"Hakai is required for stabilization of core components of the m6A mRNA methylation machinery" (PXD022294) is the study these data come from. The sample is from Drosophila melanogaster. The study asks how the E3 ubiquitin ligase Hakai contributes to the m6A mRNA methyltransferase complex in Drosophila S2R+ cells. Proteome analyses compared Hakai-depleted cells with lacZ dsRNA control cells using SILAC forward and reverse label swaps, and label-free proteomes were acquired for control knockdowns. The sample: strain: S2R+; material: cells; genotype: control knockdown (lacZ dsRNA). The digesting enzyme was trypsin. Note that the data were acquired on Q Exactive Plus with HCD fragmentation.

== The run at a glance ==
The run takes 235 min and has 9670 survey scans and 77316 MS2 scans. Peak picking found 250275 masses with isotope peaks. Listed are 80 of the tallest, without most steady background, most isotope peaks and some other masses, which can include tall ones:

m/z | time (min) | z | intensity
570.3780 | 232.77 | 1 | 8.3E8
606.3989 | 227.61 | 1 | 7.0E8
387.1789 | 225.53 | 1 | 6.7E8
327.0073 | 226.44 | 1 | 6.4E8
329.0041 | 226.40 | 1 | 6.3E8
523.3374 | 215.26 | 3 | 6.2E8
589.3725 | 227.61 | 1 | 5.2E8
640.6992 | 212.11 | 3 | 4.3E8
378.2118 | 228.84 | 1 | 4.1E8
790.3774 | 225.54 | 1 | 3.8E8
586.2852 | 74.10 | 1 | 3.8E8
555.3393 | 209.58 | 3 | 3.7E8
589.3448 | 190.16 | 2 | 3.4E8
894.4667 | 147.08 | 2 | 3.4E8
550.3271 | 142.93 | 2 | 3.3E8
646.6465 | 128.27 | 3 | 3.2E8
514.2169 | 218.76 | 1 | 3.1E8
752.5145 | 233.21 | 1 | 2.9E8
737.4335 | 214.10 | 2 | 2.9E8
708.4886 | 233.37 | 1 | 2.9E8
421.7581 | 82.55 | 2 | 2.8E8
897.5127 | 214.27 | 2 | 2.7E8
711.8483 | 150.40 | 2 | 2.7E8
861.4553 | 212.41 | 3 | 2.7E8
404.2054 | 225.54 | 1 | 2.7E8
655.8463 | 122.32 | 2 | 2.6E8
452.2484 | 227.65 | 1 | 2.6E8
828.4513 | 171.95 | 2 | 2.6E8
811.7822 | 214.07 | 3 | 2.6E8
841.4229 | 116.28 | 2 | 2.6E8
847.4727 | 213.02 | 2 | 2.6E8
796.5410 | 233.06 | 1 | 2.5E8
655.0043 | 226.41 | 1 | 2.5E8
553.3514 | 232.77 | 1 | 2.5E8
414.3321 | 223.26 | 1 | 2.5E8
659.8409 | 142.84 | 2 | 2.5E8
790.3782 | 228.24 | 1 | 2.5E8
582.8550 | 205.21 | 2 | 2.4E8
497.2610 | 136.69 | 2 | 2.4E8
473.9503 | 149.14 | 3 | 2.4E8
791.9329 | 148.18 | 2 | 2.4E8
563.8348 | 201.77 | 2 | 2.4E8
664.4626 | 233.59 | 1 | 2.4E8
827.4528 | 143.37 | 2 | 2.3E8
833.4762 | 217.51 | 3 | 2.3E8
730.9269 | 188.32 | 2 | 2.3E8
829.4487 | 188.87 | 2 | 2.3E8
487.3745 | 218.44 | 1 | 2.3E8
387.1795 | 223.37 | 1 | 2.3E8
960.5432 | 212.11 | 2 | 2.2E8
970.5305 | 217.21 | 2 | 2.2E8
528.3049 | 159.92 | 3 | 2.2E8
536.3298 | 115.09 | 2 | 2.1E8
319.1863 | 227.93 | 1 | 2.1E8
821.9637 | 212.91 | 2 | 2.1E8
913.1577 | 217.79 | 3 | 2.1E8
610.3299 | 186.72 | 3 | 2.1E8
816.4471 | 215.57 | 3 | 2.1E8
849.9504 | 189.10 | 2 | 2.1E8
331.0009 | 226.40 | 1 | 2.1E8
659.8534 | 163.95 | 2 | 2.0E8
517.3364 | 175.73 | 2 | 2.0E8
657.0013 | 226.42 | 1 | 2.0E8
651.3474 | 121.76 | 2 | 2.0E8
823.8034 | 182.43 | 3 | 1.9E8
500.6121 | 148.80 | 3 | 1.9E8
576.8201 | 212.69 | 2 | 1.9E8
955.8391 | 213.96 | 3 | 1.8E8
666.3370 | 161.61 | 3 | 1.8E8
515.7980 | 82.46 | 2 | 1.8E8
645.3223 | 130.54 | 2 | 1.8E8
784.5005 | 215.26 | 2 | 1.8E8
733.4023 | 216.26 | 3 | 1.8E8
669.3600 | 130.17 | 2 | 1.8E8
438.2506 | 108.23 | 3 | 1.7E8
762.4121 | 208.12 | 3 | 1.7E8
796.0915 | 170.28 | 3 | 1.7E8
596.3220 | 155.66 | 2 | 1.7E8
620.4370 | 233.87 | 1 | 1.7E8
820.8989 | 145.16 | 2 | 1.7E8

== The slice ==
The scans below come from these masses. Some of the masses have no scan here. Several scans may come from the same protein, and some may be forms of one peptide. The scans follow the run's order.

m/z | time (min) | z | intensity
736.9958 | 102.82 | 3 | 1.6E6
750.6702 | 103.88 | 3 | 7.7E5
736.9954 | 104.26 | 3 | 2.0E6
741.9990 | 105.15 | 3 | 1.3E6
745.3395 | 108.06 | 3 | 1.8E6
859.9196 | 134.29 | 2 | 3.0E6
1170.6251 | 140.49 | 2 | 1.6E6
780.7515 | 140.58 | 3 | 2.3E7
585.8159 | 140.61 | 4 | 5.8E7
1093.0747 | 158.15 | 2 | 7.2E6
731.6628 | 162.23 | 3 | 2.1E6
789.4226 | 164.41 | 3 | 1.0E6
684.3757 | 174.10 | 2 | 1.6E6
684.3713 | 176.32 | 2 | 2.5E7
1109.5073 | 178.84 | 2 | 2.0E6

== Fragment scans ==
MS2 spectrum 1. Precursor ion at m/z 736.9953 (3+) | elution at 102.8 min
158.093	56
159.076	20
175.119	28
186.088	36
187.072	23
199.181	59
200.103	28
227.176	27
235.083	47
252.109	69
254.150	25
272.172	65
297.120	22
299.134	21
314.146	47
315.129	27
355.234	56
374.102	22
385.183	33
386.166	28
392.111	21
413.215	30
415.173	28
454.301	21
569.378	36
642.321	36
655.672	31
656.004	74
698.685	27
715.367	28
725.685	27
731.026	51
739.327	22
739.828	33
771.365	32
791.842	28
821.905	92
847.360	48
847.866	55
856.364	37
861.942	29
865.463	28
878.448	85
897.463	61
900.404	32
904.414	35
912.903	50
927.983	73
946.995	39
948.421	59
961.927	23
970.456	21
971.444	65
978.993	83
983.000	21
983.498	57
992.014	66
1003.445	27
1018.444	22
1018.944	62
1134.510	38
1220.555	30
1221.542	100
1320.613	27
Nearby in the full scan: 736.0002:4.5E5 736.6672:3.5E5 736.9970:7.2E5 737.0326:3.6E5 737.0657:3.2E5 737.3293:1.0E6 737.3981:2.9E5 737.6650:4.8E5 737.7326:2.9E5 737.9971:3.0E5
Candidate peptides: {"NAQAIEDM(ox)VSYAQ(deam)ETQHEK": "99%"}
From: 26S proteasome non-ATPase regulatory subunit 1 (Rpn2, Q9V3P6)
Peaks accounted for: {"a2": 158.093, "b2": 186.088, "b3-NH3": 297.120, "b3": 314.146, "int. EDM(ox)-H2O": 374.102, "b4": 385.183, "int. EDM(ox)": 392.111, "y3": 413.215, "y5": 642.321, "y6": 771.365, "y13++": 791.842, "y14-H2O++": 847.360, "y14-H2O++ isotope": 847.866, "y14++": 856.364, "y7": 900.404, "y15++": 912.903, "y16++": 948.421, "y8": 971.444, "y17-H2O++": 1003.445, "y9": 1134.510, "y10": 1221.542, "y11": 1320.613}

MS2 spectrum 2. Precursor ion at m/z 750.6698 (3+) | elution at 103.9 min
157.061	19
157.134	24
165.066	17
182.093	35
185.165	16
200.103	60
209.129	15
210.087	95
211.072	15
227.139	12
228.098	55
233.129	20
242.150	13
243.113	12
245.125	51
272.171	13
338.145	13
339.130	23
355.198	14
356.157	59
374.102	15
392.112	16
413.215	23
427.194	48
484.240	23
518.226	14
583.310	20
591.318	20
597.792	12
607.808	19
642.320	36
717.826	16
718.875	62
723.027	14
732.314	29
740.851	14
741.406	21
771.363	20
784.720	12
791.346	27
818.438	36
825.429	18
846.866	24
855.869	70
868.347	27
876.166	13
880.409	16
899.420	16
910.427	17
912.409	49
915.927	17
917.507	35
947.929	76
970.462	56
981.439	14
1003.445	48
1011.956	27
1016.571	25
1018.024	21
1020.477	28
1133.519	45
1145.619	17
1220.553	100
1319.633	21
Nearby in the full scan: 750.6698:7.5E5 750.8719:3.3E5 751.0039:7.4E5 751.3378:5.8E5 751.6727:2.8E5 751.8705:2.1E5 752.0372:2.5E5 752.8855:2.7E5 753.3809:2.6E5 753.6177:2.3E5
Compared with scan 1, the neutral mass is about 41.02 Da heavier. Recurring here: that scan's y3, y5 and y6.
Candidate peptides: {"(ac)-NAQAIEDM(ox)VSYAQETQHEK": "80%"}
From: 26S proteasome non-ATPase regulatory subunit 1 (Rpn2, Q9V3P6), if the peptide is right
Peaks accounted for: {"b1": 157.061, "a2": 200.103, "b2-H2O": 210.087, "b2-NH3": 211.072, "b2": 228.098, "b3-H2O": 338.145, "b3-NH3": 339.130, "b3": 356.157, "int. EDM(ox)-H2O": 374.102, "int. EDM(ox)": 392.112, "y3": 413.215, "b4": 427.194, "y5": 642.320, "y6": 771.363, "y13++": 791.346, "y14-H2O++": 846.866, "y14++": 855.869, "y15-CH4SO++": 880.409, "y7": 899.420, "y15++": 912.409, "y16-CH4SO++": 915.927, "y16++": 947.929, "y8": 970.462, "y17-NH3++": 1003.445, "y17++": 1011.956, "y9": 1133.519, "y10": 1220.553, "y11": 1319.633}

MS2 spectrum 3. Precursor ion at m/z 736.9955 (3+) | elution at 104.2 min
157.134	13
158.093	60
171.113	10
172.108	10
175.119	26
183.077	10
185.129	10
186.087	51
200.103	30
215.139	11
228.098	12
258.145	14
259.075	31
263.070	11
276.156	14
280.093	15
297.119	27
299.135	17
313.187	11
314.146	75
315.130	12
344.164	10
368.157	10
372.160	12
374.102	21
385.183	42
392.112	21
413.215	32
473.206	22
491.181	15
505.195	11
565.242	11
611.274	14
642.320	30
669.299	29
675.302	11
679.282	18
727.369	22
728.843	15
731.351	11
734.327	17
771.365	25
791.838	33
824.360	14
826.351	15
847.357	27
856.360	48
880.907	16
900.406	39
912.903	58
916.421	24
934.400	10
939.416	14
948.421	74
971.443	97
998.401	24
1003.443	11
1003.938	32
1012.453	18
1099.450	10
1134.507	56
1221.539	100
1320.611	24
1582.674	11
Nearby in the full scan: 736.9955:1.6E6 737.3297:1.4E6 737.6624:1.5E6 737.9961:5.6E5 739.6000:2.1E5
The same precursor as scan 1. Shared peaks include scan 1's y8, y9, y10, y11, y13++, y14++, y15++ and y16++.
Candidate peptides: {"NAQAIEDM(ox)VSYAQ(deam)ETQHEK": "99%"}
From: 26S proteasome non-ATPase regulatory subunit 1 (Rpn2, Q9V3P6)
Peaks accounted for: {"int. AI-CO": 157.134, "a2": 158.093, "int. AQ-CO": 172.108, "int. AI": 185.129, "b2": 186.087, "int. AQ": 200.103, "y2-H2O": 258.145, "int. DM(ox)": 263.070, "y2": 276.156, "b3-NH3": 297.119, "int. QAI": 313.187, "b3": 314.146, "b4-NH3": 368.157, "int. EDM(ox)-H2O": 374.102, "b4": 385.183, "int. EDM(ox)": 392.112, "y3": 413.215, "int. EDM(ox)V": 491.181, "int. IEDM(ox)": 505.195, "y10++": 611.274, "y5": 642.320, "y17+++": 675.302, "y12++": 734.327, "y6": 771.365, "y13++": 791.838, "y14-CH4SO++": 824.360, "y14-H2O++": 847.357, "y14++": 856.360, "y15-CH4SO++": 880.907, "y7": 900.406, "y15++": 912.903, "y16-CH4SO++": 916.421, "y16-H2O++": 939.416, "y16++": 948.421, "y8": 971.443, "y17-H2O++": 1003.443, "y17-NH3++": 1003.938, "y17++": 1012.453, "y9": 1134.507, "y10": 1221.539, "y11": 1320.611, "y13": 1582.674}

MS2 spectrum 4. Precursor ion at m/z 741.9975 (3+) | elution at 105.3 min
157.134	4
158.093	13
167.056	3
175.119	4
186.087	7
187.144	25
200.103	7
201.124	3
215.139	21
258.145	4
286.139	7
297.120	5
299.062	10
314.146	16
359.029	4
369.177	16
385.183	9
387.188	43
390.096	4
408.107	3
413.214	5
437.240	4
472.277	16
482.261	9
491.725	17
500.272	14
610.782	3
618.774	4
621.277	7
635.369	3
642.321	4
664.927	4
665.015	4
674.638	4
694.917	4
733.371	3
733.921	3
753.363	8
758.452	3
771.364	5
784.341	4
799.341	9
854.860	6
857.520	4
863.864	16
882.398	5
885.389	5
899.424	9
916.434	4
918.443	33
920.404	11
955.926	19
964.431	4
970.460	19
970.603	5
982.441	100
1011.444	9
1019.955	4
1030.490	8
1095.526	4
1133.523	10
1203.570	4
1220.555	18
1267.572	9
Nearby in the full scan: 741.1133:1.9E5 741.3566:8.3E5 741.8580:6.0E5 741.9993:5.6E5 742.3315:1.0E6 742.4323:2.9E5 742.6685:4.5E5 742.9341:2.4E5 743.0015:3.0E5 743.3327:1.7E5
Against scan 3, the neutral mass is about 15.01 Da heavier. Shared peaks include that scan's b2, b3, b4, y3, y5 and y6. Shifted by that mass, divided by the ion's charge: scan 3's y13++ to 799.341, y14++ to 863.864, y15++ to 920.404, y16++ to 955.926, y17++ to 1019.955.
Candidate peptides: {"NAQAIEDM(diox)VSYAQETQHEK": "85%"}
From: 26S proteasome non-ATPase regulatory subunit 1 (Rpn2, Q9V3P6)
Peaks accounted for: {"a2": 158.093, "b2": 186.087, "y2-H2O": 258.145, "b3-NH3": 297.120, "b3": 314.146, "b4": 385.183, "int. EDM(diox)-H2O": 390.096, "int. EDM(diox)": 408.107, "y3": 413.214, "y10++": 610.782, "y5": 642.321, "y6": 771.364, "y13++": 799.341, "y14-H2O++": 854.860, "y14++": 863.864, "y7-NH3": 882.398, "y7": 899.424, "y15++": 920.404, "y16++": 955.926, "y8": 970.460, "y17-NH3++": 1011.444, "y17++": 1019.955, "y9": 1133.523, "y10": 1220.555}

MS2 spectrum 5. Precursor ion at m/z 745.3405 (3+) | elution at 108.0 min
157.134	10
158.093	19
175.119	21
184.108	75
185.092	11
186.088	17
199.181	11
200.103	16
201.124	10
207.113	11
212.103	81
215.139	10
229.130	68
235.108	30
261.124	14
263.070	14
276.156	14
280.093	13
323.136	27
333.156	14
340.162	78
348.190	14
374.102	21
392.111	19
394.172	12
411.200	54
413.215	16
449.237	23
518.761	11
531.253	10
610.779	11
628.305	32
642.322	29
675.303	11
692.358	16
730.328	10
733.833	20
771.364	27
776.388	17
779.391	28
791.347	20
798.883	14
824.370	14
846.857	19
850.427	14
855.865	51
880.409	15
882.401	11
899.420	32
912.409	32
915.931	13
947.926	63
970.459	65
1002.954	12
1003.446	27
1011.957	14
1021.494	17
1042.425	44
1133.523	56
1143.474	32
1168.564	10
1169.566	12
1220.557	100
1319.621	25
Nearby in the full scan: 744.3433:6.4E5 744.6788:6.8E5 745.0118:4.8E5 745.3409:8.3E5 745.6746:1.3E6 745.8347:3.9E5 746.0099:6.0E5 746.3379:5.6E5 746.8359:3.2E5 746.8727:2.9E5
Relative to scan 3, this peptide measures about 25.04 Da heavier. The peaks in common include that scan's y2, y3, y5 and y6.
Candidate peptides: {"(+26)-NAQAIEDM(ox)VSYAQETQHEK": "75%"}
From: 26S proteasome non-ATPase regulatory subunit 1 (Rpn2, Q9V3P6), if the peptide is right
Peaks accounted for: {"a2": 184.108, "int. AQ": 200.103, "y3++": 207.113, "b2": 212.103, "int. YA": 235.108, "int. DM(ox)": 263.070, "y2": 276.156, "b3-NH3": 323.136, "b3": 340.162, "int. EDM(ox)-H2O": 374.102, "int. EDM(ox)": 392.111, "b4-NH3": 394.172, "b4": 411.200, "y3": 413.215, "y10++": 610.779, "y5": 642.322, "y12++": 733.833, "y6": 771.364, "y13++": 791.347, "y14-H2O++": 846.857, "y14++": 855.865, "y15-CH4SO++": 880.409, "y7-NH3": 882.401, "y7": 899.420, "y15++": 912.409, "y16-CH4SO++": 915.931, "y16++": 947.926, "y8": 970.459, "y17-H2O++": 1002.954, "y17-NH3++": 1003.446, "y17++": 1011.957, "y9": 1133.523, "y10": 1220.557, "y11": 1319.621}

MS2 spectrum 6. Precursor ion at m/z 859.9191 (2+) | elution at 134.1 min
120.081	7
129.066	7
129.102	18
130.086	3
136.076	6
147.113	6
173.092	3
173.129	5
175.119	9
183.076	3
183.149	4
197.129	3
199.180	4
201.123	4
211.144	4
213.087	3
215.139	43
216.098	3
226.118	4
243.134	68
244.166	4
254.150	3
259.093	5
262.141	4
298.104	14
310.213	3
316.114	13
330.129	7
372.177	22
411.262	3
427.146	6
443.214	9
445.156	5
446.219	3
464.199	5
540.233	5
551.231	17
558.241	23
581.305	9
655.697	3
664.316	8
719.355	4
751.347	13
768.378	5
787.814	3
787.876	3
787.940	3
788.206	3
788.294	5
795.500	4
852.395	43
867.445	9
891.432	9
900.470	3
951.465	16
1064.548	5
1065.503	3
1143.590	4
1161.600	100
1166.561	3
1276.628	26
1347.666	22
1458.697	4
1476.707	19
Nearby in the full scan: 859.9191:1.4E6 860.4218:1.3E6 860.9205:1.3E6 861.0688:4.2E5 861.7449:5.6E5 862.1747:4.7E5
Candidate peptides: {"LEEADPLVTSLSSDKD": "99%"}
From: 26S proteasome non-ATPase regulatory subunit 1 (Rpn2, Q9V3P6)
Peaks accounted for: {"int. VT-CO": 173.129, "int. PL-CO": 183.149, "int. VT": 201.123, "int. PL": 211.144, "int. DP": 213.087, "a2": 215.139, "b2": 243.134, "int. EE": 259.093, "y2": 262.141, "int. EAD-H2O": 298.104, "int. PLV": 310.213, "int. EAD": 316.114, "int. EEA": 330.129, "b3": 372.177, "int. PLVT": 411.262, "b4": 443.214, "int. EEAD": 445.156, "y4": 464.199, "b5-H2O": 540.233, "y5": 551.231, "b5": 558.241, "y11++": 581.305, "y6": 664.316, "y7": 751.347, "b7": 768.378, "y8": 852.395, "b8": 867.445, "y9": 951.465, "y10": 1064.548, "y11-H2O": 1143.590, "y11": 1161.600, "y12": 1276.628, "y13": 1347.666, "y14-H2O": 1458.697, "y14": 1476.707}

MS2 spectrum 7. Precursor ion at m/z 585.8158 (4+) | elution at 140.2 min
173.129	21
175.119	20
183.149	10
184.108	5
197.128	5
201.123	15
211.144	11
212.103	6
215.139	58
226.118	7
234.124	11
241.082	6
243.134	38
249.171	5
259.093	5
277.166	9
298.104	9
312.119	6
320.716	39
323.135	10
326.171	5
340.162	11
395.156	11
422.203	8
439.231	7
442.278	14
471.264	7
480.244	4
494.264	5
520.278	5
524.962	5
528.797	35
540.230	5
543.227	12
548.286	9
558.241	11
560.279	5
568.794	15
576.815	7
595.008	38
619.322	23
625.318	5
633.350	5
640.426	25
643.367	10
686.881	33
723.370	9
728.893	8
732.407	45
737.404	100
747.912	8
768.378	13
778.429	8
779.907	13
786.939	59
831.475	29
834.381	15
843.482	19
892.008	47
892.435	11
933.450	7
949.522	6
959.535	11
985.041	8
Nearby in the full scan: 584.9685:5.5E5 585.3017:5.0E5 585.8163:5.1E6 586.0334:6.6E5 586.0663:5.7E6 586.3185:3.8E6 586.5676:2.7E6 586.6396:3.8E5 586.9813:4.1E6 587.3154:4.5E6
Against scan 6, this peptide measures about 621.41 Da heavier. Shared peaks include that scan's b2, b5 and b7. Shifted by that mass, divided by the ion's charge: that scan's y11++ to 892.008 (y16++ here).
Candidate peptides: {"LEEADPLVTSLSSDKDPVLRR": "99%"}
From: 26S proteasome non-ATPase regulatory subunit 1 (Rpn2, Q9V3P6)
Peaks accounted for: {"int. VT-CO": 173.129, "y1": 175.119, "int. PL-CO": 183.149, "int. PV": 197.128, "int. VT": 201.123, "int. PL": 211.144, "a2": 215.139, "int. EE-H2O": 241.082, "b2": 243.134, "int. EE": 259.093, "y5++": 320.716, "int. DPL": 326.171, "y7++": 442.278, "y14+++": 524.962, "b5-H2O": 540.230, "b5": 558.241, "y16+++": 595.008, "y17+++": 633.350, "y5": 640.426, "y11++": 643.367, "y12++": 686.881, "y13-NH3++": 728.893, "y13++": 737.404, "b7": 768.378, "y14-NH3++": 778.429, "y14++": 786.939, "y15++": 843.482, "y16++": 892.008, "y17++": 949.522, "y18++": 985.041}

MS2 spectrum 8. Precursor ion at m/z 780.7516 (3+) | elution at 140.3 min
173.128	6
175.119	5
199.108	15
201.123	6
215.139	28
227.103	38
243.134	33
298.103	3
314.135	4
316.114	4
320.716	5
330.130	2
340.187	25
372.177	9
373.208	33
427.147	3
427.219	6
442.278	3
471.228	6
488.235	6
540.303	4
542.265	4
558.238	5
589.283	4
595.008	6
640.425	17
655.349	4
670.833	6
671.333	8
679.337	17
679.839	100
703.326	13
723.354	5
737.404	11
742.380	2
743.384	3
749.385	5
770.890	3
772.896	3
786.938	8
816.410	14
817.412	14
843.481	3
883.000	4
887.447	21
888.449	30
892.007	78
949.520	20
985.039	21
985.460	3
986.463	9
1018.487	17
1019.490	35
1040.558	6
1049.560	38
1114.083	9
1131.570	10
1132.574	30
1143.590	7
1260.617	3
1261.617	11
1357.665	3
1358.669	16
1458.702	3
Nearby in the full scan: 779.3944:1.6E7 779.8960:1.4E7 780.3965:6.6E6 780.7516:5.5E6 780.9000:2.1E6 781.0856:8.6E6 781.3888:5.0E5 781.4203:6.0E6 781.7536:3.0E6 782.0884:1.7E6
The same neutral mass as scan 7, in a different charge state and at about the same time. The peaks in common include scan 7's y5++, y7++, y13++, y14++, y15++, y16++, y17++ and y18++.
Candidate peptides: {"LEEADPLVTSLSSDKDPVLRR": "99%"}
From: 26S proteasome non-ATPase regulatory subunit 1 (Rpn2, Q9V3P6)
Peaks accounted for: {"y1": 175.119, "a2": 215.139, "b2": 243.134, "int. EAD-H2O": 298.103, "int. EAD": 316.114, "y5++": 320.716, "int. EEA": 330.130, "b3": 372.177, "y7++": 442.278, "b5": 558.238, "y5": 640.425, "y13++": 737.404, "y14++": 786.938, "y15++": 843.481, "y16-H2O++": 883.000, "y16++": 892.007, "y17++": 949.520, "y18++": 985.039, "y19-H2O++": 1040.558, "y19++": 1049.560, "y20++": 1114.083}
Probable second peptide in the scan: LSPELMALNTDPEK (2+, m/z 779.39): b2 201.123, y3 373.208, b4 427.219, y4 488.235, b5 540.303, y5 589.283, y6 703.326, b7 742.380, y7 816.410, y8 887.447, y9 1018.487, y10 1131.570, y11 1260.617, y12 1357.665

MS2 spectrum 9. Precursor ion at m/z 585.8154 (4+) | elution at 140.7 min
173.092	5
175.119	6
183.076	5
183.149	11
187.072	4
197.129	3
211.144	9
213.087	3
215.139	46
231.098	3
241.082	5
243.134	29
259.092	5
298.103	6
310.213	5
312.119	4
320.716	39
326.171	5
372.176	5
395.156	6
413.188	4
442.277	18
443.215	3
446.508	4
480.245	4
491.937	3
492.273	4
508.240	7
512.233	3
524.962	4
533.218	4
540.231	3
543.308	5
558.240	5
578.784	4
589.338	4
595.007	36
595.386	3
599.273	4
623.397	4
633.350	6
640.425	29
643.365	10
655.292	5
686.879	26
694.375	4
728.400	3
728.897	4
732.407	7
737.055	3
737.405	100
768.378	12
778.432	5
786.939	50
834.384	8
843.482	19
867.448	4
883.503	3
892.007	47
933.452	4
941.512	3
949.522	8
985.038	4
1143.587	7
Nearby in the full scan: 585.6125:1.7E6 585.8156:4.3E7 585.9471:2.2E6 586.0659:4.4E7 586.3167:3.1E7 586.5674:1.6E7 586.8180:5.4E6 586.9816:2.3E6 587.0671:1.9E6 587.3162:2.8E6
The same neutral mass as scan 8, at another charge and at about the same time. The peaks in common include scan 8's y5++, y7++, y13++, y14++, y15++, y16++, y17++ and y18++.
Candidate peptides: {"LEEADPLVTSLSSDKDPVLRR": "99%"}
From: 26S proteasome non-ATPase regulatory subunit 1 (Rpn2, Q9V3P6)
Peaks accounted for: {"y1": 175.119, "int. PL-CO": 183.149, "int. AD": 187.072, "int. PV": 197.129, "int. PL": 211.144, "int. DP": 213.087, "a2": 215.139, "int. EE-CO": 231.098, "int. EE-H2O": 241.082, "b2": 243.134, "int. EE": 259.092, "int. PLV": 310.213, "y5++": 320.716, "int. DPL": 326.171, "b3": 372.176, "y7++": 442.277, "b4": 443.215, "y13+++": 491.937, "y13+++ isotope": 492.273, "y14+++": 524.962, "b5-H2O": 540.231, "y9++": 543.308, "b5": 558.240, "y16+++": 595.007, "y5-NH3": 623.397, "y17+++": 633.350, "y5": 640.425, "y11++": 643.365, "b6": 655.292, "y12++": 686.879, "y13-H2O++": 728.400, "y13-NH3++": 728.897, "y13++": 737.405, "b7": 768.378, "y14-NH3++": 778.432, "y14++": 786.939, "y15++": 843.482, "b8": 867.448, "y16++": 892.007, "y17++": 949.522, "y18++": 985.038}

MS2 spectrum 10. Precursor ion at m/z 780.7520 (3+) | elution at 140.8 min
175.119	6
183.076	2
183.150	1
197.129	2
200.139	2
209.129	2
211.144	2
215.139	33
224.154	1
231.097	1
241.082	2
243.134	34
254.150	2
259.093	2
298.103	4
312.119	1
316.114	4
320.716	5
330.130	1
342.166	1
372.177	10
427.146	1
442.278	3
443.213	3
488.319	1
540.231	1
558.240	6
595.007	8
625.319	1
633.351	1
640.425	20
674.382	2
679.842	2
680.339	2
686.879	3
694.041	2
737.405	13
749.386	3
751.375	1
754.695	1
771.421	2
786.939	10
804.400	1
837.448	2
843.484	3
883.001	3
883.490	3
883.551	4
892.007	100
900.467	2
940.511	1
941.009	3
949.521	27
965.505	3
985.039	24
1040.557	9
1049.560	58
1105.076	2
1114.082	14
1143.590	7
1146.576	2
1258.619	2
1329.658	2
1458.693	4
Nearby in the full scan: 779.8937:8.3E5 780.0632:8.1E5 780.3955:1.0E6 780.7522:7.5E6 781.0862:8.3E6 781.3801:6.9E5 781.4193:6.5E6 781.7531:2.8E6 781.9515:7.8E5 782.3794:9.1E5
The same neutral mass as scan 7, in a different charge state. Shared peaks include that scan's y7++, y12++, y13++, y14++, y15++, y16++, y17++ and y18++.
Candidate peptides: {"LEEADPLVTSLSSDKDPVLRR": "99%"}
From: 26S proteasome non-ATPase regulatory subunit 1 (Rpn2, Q9V3P6)
Peaks accounted for: {"y1": 175.119, "int. PL-CO": 183.150, "int. PV": 197.129, "int. PL": 211.144, "a2": 215.139, "int. EE-CO": 231.097, "int. EE-H2O": 241.082, "b2": 243.134, "int. EE": 259.093, "int. EAD-H2O": 298.103, "int. EEA-H2O": 312.119, "int. EAD": 316.114, "y5++": 320.716, "int. EEA": 330.130, "b3": 372.177, "y7++": 442.278, "b4": 443.213, "b5-H2O": 540.231, "b5": 558.240, "y5": 640.425, "y12++": 686.879, "y13++": 737.405, "y14++": 786.939, "y15++": 843.484, "y16-H2O++": 883.001, "y16-NH3++": 883.490, "y7": 883.551, "y16++": 892.007, "y17-H2O++": 940.511, "y17-NH3++": 941.009, "y17++": 949.521, "y18++": 985.039, "y19-H2O++": 1040.557, "y19++": 1049.560, "y20-H2O++": 1105.076, "y20++": 1114.082}

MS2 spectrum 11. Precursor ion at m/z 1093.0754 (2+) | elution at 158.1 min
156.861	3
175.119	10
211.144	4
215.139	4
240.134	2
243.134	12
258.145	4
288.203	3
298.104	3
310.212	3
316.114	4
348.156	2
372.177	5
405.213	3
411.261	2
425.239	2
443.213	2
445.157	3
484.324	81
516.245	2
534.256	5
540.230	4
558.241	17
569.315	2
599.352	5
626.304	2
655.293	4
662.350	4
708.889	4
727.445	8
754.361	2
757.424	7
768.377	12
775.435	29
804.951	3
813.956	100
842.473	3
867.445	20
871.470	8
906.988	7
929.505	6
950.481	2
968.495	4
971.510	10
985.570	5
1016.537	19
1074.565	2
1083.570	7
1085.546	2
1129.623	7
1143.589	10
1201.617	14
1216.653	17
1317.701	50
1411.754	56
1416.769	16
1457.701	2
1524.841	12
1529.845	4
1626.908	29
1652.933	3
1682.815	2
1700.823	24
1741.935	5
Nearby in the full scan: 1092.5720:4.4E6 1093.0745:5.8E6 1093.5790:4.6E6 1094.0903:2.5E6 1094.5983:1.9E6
Candidate peptides: {"LEEADPLVTSLSSDKDPVLR at M+1": "99%"}
From: 26S proteasome non-ATPase regulatory subunit 1 (Rpn2, Q9V3P6)
Peaks accounted for: {"y1": 175.119, "int. PL": 211.144, "a2": 215.139, "b2": 243.134, "y2": 288.203, "int. EAD-H2O": 298.104, "int. PLV": 310.212, "int. EAD": 316.114, "b3": 372.177, "int. PLVT": 411.261, "int. DPLV": 425.239, "b4": 443.213, "int. EEAD": 445.157, "y4": 484.324, "b5-H2O": 540.230, "b5": 558.241, "y5": 599.352, "b6": 655.293, "y13++": 708.889, "y6": 727.445, "b7": 768.377, "y15-H2O++": 804.951, "y15++": 813.956, "y7": 842.473, "b8": 867.445, "y16++": 871.470, "y17++": 906.988, "y8": 929.505, "b9-H2O": 950.481, "b9": 968.495, "y18++": 971.510, "y9": 1016.537, "precursor-H2O++": 1083.570, "y10": 1129.623, "y11": 1216.653, "y12": 1317.701, "y13": 1416.769, "b14": 1457.701, "y14": 1529.845, "y15": 1626.908, "b16-H2O": 1682.815, "b16": 1700.823, "y16": 1741.935}

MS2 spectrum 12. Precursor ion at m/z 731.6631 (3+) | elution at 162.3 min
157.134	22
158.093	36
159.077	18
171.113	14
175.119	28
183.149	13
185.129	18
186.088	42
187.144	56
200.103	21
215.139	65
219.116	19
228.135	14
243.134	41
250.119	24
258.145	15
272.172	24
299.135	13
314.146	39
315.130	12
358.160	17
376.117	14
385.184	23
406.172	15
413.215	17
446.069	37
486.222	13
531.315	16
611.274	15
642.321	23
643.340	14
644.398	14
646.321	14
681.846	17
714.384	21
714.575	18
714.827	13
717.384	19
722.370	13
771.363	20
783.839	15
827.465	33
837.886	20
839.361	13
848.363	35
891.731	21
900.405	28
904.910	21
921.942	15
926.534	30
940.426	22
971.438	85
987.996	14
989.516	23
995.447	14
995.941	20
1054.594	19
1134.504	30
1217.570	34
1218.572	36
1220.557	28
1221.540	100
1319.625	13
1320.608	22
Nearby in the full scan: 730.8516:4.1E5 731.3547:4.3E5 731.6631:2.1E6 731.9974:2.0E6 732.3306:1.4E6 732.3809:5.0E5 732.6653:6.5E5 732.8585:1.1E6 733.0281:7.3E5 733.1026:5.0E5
Against scan 1, the neutral mass is about 16.00 Da lighter. The peaks in common include scan 1's y3, y5, y6, y7, y8, y9, y10 and y11. Moved by the same mass, divided by the ion's charge: that scan's y13++ to 783.839, y14++ to 848.363, y15++ to 904.910, y16++ to 940.426.
Candidate peptides: {"NAQAIEDMVSYAQ(deam)ETQHEK": "99%"}
From: 26S proteasome non-ATPase regulatory subunit 1 (Rpn2, Q9V3P6)
Peaks accounted for: {"int. AI-CO": 157.134, "a2": 158.093, "int. AI": 185.129, "b2": 186.088, "int. AQ": 200.103, "int. IE-CO": 215.139, "int. IE": 243.134, "y2-H2O": 258.145, "b3": 314.146, "int. IED": 358.160, "int. EDM": 376.117, "b4": 385.184, "y3": 413.215, "y8++": 486.222, "y10++": 611.274, "y5": 642.321, "y6": 771.363, "y13++": 783.839, "y14-H2O++": 839.361, "y14++": 848.363, "y7": 900.405, "y15++": 904.910, "y16++": 940.426, "y8": 971.438, "y17-H2O++": 995.447, "y17-NH3++": 995.941, "y9": 1134.504, "y10": 1221.540, "y11": 1320.608}

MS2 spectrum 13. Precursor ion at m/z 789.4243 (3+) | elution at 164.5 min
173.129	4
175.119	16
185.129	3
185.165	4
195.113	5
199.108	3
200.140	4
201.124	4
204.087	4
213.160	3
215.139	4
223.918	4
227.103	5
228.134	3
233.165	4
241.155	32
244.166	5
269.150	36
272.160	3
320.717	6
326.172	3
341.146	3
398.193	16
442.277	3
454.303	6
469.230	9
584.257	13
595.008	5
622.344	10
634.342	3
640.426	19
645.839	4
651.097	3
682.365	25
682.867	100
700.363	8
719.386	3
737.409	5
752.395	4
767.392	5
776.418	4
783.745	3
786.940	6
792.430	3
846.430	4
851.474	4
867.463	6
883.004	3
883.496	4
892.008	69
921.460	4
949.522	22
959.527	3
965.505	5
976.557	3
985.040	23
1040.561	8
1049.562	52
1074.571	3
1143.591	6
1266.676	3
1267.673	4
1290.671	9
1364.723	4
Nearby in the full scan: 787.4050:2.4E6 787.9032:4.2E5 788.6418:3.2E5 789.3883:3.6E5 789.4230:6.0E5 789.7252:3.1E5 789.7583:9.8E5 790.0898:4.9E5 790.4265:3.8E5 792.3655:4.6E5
Candidate peptides: {"(+26)-LEEADPLVTSLSSDKDPVLRR": "35%"}
From: 26S proteasome non-ATPase regulatory subunit 1 (Rpn2, Q9V3P6), if the peptide is right
Peaks accounted for: {"int. VT-CO": 173.129, "y1": 175.119, "int. LV-CO": 185.165, "int. VT": 201.124, "int. LV": 213.160, "a2": 241.155, "b2": 269.150, "y5++": 320.717, "int. DPL": 326.172, "b3": 398.193, "y7++": 442.277, "b4": 469.230, "b5": 584.257, "y5": 640.426, "y13++": 737.409, "precursor-NH3+++": 783.745, "y14++": 786.940, "y16-H2O++": 883.004, "y16-NH3++": 883.496, "y16++": 892.008, "y17++": 949.522, "y18++": 985.040, "y19-H2O++": 1040.561, "y19++": 1049.562}

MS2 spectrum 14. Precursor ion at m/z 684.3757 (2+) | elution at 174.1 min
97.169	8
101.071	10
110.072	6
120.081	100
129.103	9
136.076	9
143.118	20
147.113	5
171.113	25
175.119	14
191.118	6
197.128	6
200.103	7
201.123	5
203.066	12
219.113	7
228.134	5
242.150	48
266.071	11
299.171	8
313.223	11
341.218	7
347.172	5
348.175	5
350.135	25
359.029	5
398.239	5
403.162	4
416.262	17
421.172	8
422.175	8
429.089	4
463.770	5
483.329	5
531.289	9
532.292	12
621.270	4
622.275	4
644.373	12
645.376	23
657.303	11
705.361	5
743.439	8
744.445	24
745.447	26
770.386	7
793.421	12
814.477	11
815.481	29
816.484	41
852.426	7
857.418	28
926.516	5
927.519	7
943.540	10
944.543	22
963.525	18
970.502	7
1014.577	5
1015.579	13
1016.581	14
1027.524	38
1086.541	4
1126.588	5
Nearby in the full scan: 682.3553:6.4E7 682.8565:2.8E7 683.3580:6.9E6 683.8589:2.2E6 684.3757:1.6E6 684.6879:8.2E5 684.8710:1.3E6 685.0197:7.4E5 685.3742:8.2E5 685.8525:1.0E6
Candidate peptides: {"GLAVGISLTM(ox)FSR": "90%"}
From: 26S proteasome non-ATPase regulatory subunit 1 (Rpn2, Q9V3P6)
Peaks accounted for: {"immonium F": 120.081, "a2": 143.118, "b2": 171.113, "y1": 175.119, "int. AVG": 228.134, "b3": 242.150, "a4": 313.223, "b4": 341.218, "b5": 398.239, "y5": 657.303, "y6": 770.386, "y7-CH4SO": 793.421, "y7": 857.418, "y9-CH4SO": 963.525, "y8": 970.502, "y9": 1027.524, "y10": 1126.588}

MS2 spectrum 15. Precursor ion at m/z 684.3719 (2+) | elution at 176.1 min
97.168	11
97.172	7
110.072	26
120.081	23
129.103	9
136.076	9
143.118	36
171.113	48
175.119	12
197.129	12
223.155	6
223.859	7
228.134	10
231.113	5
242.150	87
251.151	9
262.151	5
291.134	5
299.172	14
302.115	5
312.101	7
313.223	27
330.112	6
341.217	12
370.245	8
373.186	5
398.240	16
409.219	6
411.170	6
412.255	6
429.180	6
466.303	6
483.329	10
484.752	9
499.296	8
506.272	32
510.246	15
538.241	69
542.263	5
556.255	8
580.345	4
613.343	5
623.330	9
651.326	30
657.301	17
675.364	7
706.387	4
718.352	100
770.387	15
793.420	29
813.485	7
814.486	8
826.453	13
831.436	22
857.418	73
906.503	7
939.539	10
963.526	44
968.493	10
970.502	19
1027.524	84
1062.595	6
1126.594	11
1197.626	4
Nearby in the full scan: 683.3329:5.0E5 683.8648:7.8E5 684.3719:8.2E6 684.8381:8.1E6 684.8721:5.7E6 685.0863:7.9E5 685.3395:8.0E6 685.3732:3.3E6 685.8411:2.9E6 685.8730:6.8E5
Same precursor as scan 14, but 2 min later. The peaks in common include that scan's b5, y1, y5, y6, y7, y8, y9 and y10.
Candidate peptides: {"GLAVGISLTM(ox)FSR": "99%"}
From: 26S proteasome non-ATPase regulatory subunit 1 (Rpn2, Q9V3P6)
Peaks accounted for: {"immonium F": 120.081, "a2": 143.118, "b2": 171.113, "y1": 175.119, "int. AVG": 228.134, "b3": 242.150, "y2": 262.151, "a4": 313.223, "b4": 341.217, "a5": 370.245, "b5": 398.240, "y3": 409.219, "y4-H2O": 538.241, "y4": 556.255, "b7-H2O": 580.345, "y5": 657.301, "precursor-H2O++": 675.364, "y6-CH4SO": 706.387, "y6": 770.387, "y7-CH4SO": 793.420, "y7": 857.418, "y8-CH4SO": 906.503, "y9-CH4SO": 963.526, "y8": 970.502, "y9": 1027.524, "y10-CH4SO": 1062.595, "y10": 1126.594, "y11": 1197.626}

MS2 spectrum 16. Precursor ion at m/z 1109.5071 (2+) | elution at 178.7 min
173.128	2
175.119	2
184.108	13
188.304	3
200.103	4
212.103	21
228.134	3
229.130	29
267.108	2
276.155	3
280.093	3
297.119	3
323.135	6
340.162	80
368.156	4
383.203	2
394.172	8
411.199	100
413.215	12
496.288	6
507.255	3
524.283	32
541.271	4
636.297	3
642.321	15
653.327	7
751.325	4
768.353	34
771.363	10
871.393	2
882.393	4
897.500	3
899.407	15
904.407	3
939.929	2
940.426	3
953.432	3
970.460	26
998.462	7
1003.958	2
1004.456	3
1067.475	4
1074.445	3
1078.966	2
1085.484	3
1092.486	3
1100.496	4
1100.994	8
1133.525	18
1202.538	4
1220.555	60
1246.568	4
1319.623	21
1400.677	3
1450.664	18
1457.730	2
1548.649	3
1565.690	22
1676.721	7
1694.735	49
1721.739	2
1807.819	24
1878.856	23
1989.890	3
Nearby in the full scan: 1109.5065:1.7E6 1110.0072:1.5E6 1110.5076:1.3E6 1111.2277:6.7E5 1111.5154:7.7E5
Against scan 4, the neutral mass is about 5.97 Da lighter. The peaks in common include that scan's y3, y5, y6, y8, y9 and y10.
Candidate peptides: {"(+26)-NAQAIEDMVSYAQETQHEK": "70%"}
From: 26S proteasome non-ATPase regulatory subunit 1 (Rpn2, Q9V3P6), if the peptide is right
Peaks accounted for: {"a2": 184.108, "int. AQ": 200.103, "b2": 212.103, "int. HE": 267.108, "y2": 276.155, "b3-NH3": 323.135, "b3": 340.162, "a4": 383.203, "b4-NH3": 394.172, "b4": 411.199, "y3": 413.215, "a5": 496.288, "b5-NH3": 507.255, "b5": 524.283, "y4": 541.271, "b6-NH3": 636.297, "y5": 642.321, "b6": 653.327, "b7-NH3": 751.325, "b7": 768.353, "y6": 771.363, "y7-NH3": 882.393, "y15++": 904.407, "y16++": 939.929, "y16++ isotope": 940.426, "y8-NH3": 953.432, "y8": 970.460, "b9": 998.462, "y17++": 1003.958, "y17++ isotope": 1004.456, "b10-H2O": 1067.475, "b10": 1085.484, "precursor-H2O++": 1100.496, "precursor-NH3++": 1100.994, "y9": 1133.525, "y10-H2O": 1202.538, "y10": 1220.555, "y11": 1319.623, "y12": 1450.664, "y13": 1565.690, "y14-H2O": 1676.721, "y14": 1694.735, "y15": 1807.819, "y16": 1878.856, "y17-NH3": 1989.890}

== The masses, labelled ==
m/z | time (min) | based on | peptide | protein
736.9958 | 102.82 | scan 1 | NAQAIEDM(ox)VSYAQ(deam)ETQHEK | Rpn2
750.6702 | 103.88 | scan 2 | (ac)-NAQAIEDM(ox)VSYAQETQHEK (uncertain) | Rpn2, if the peptide is right
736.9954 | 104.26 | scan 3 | NAQAIEDM(ox)VSYAQ(deam)ETQHEK | Rpn2
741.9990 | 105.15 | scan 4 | NAQAIEDM(diox)VSYAQETQHEK | Rpn2
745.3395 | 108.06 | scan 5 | (+26)-NAQAIEDM(ox)VSYAQETQHEK (uncertain) | Rpn2, if the peptide is right
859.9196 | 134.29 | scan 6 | LEEADPLVTSLSSDKD | Rpn2
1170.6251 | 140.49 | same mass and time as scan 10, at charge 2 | LEEADPLVTSLSSDKDPVLRR | Rpn2
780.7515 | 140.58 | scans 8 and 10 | LEEADPLVTSLSSDKDPVLRR | Rpn2
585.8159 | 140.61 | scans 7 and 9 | LEEADPLVTSLSSDKDPVLRR | Rpn2
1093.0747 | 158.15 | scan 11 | LEEADPLVTSLSSDKDPVLR at M+1 | Rpn2
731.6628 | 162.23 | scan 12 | NAQAIEDMVSYAQ(deam)ETQHEK | Rpn2
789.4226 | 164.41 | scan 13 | (+26)-LEEADPLVTSLSSDKDPVLRR (only a guess) | Rpn2, if the peptide is right
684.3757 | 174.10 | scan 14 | GLAVGISLTM(ox)FSR | Rpn2
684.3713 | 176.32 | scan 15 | GLAVGISLTM(ox)FSR | Rpn2
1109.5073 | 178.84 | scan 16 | (+26)-NAQAIEDMVSYAQETQHEK (uncertain) | Rpn2, if the peptide is right

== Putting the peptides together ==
- Scans 1, 3, 4, 6, 7, 8, 9, 10, 11, 12, 14 and 15: 5 peptides of 26S proteasome non-ATPase regulatory subunit 1 (Rpn2, Q9V3P6). These scans cover residues 540-558 and 562-595 of its 1020 residues. Scans 2, 5, 13 and 16 may belong here too.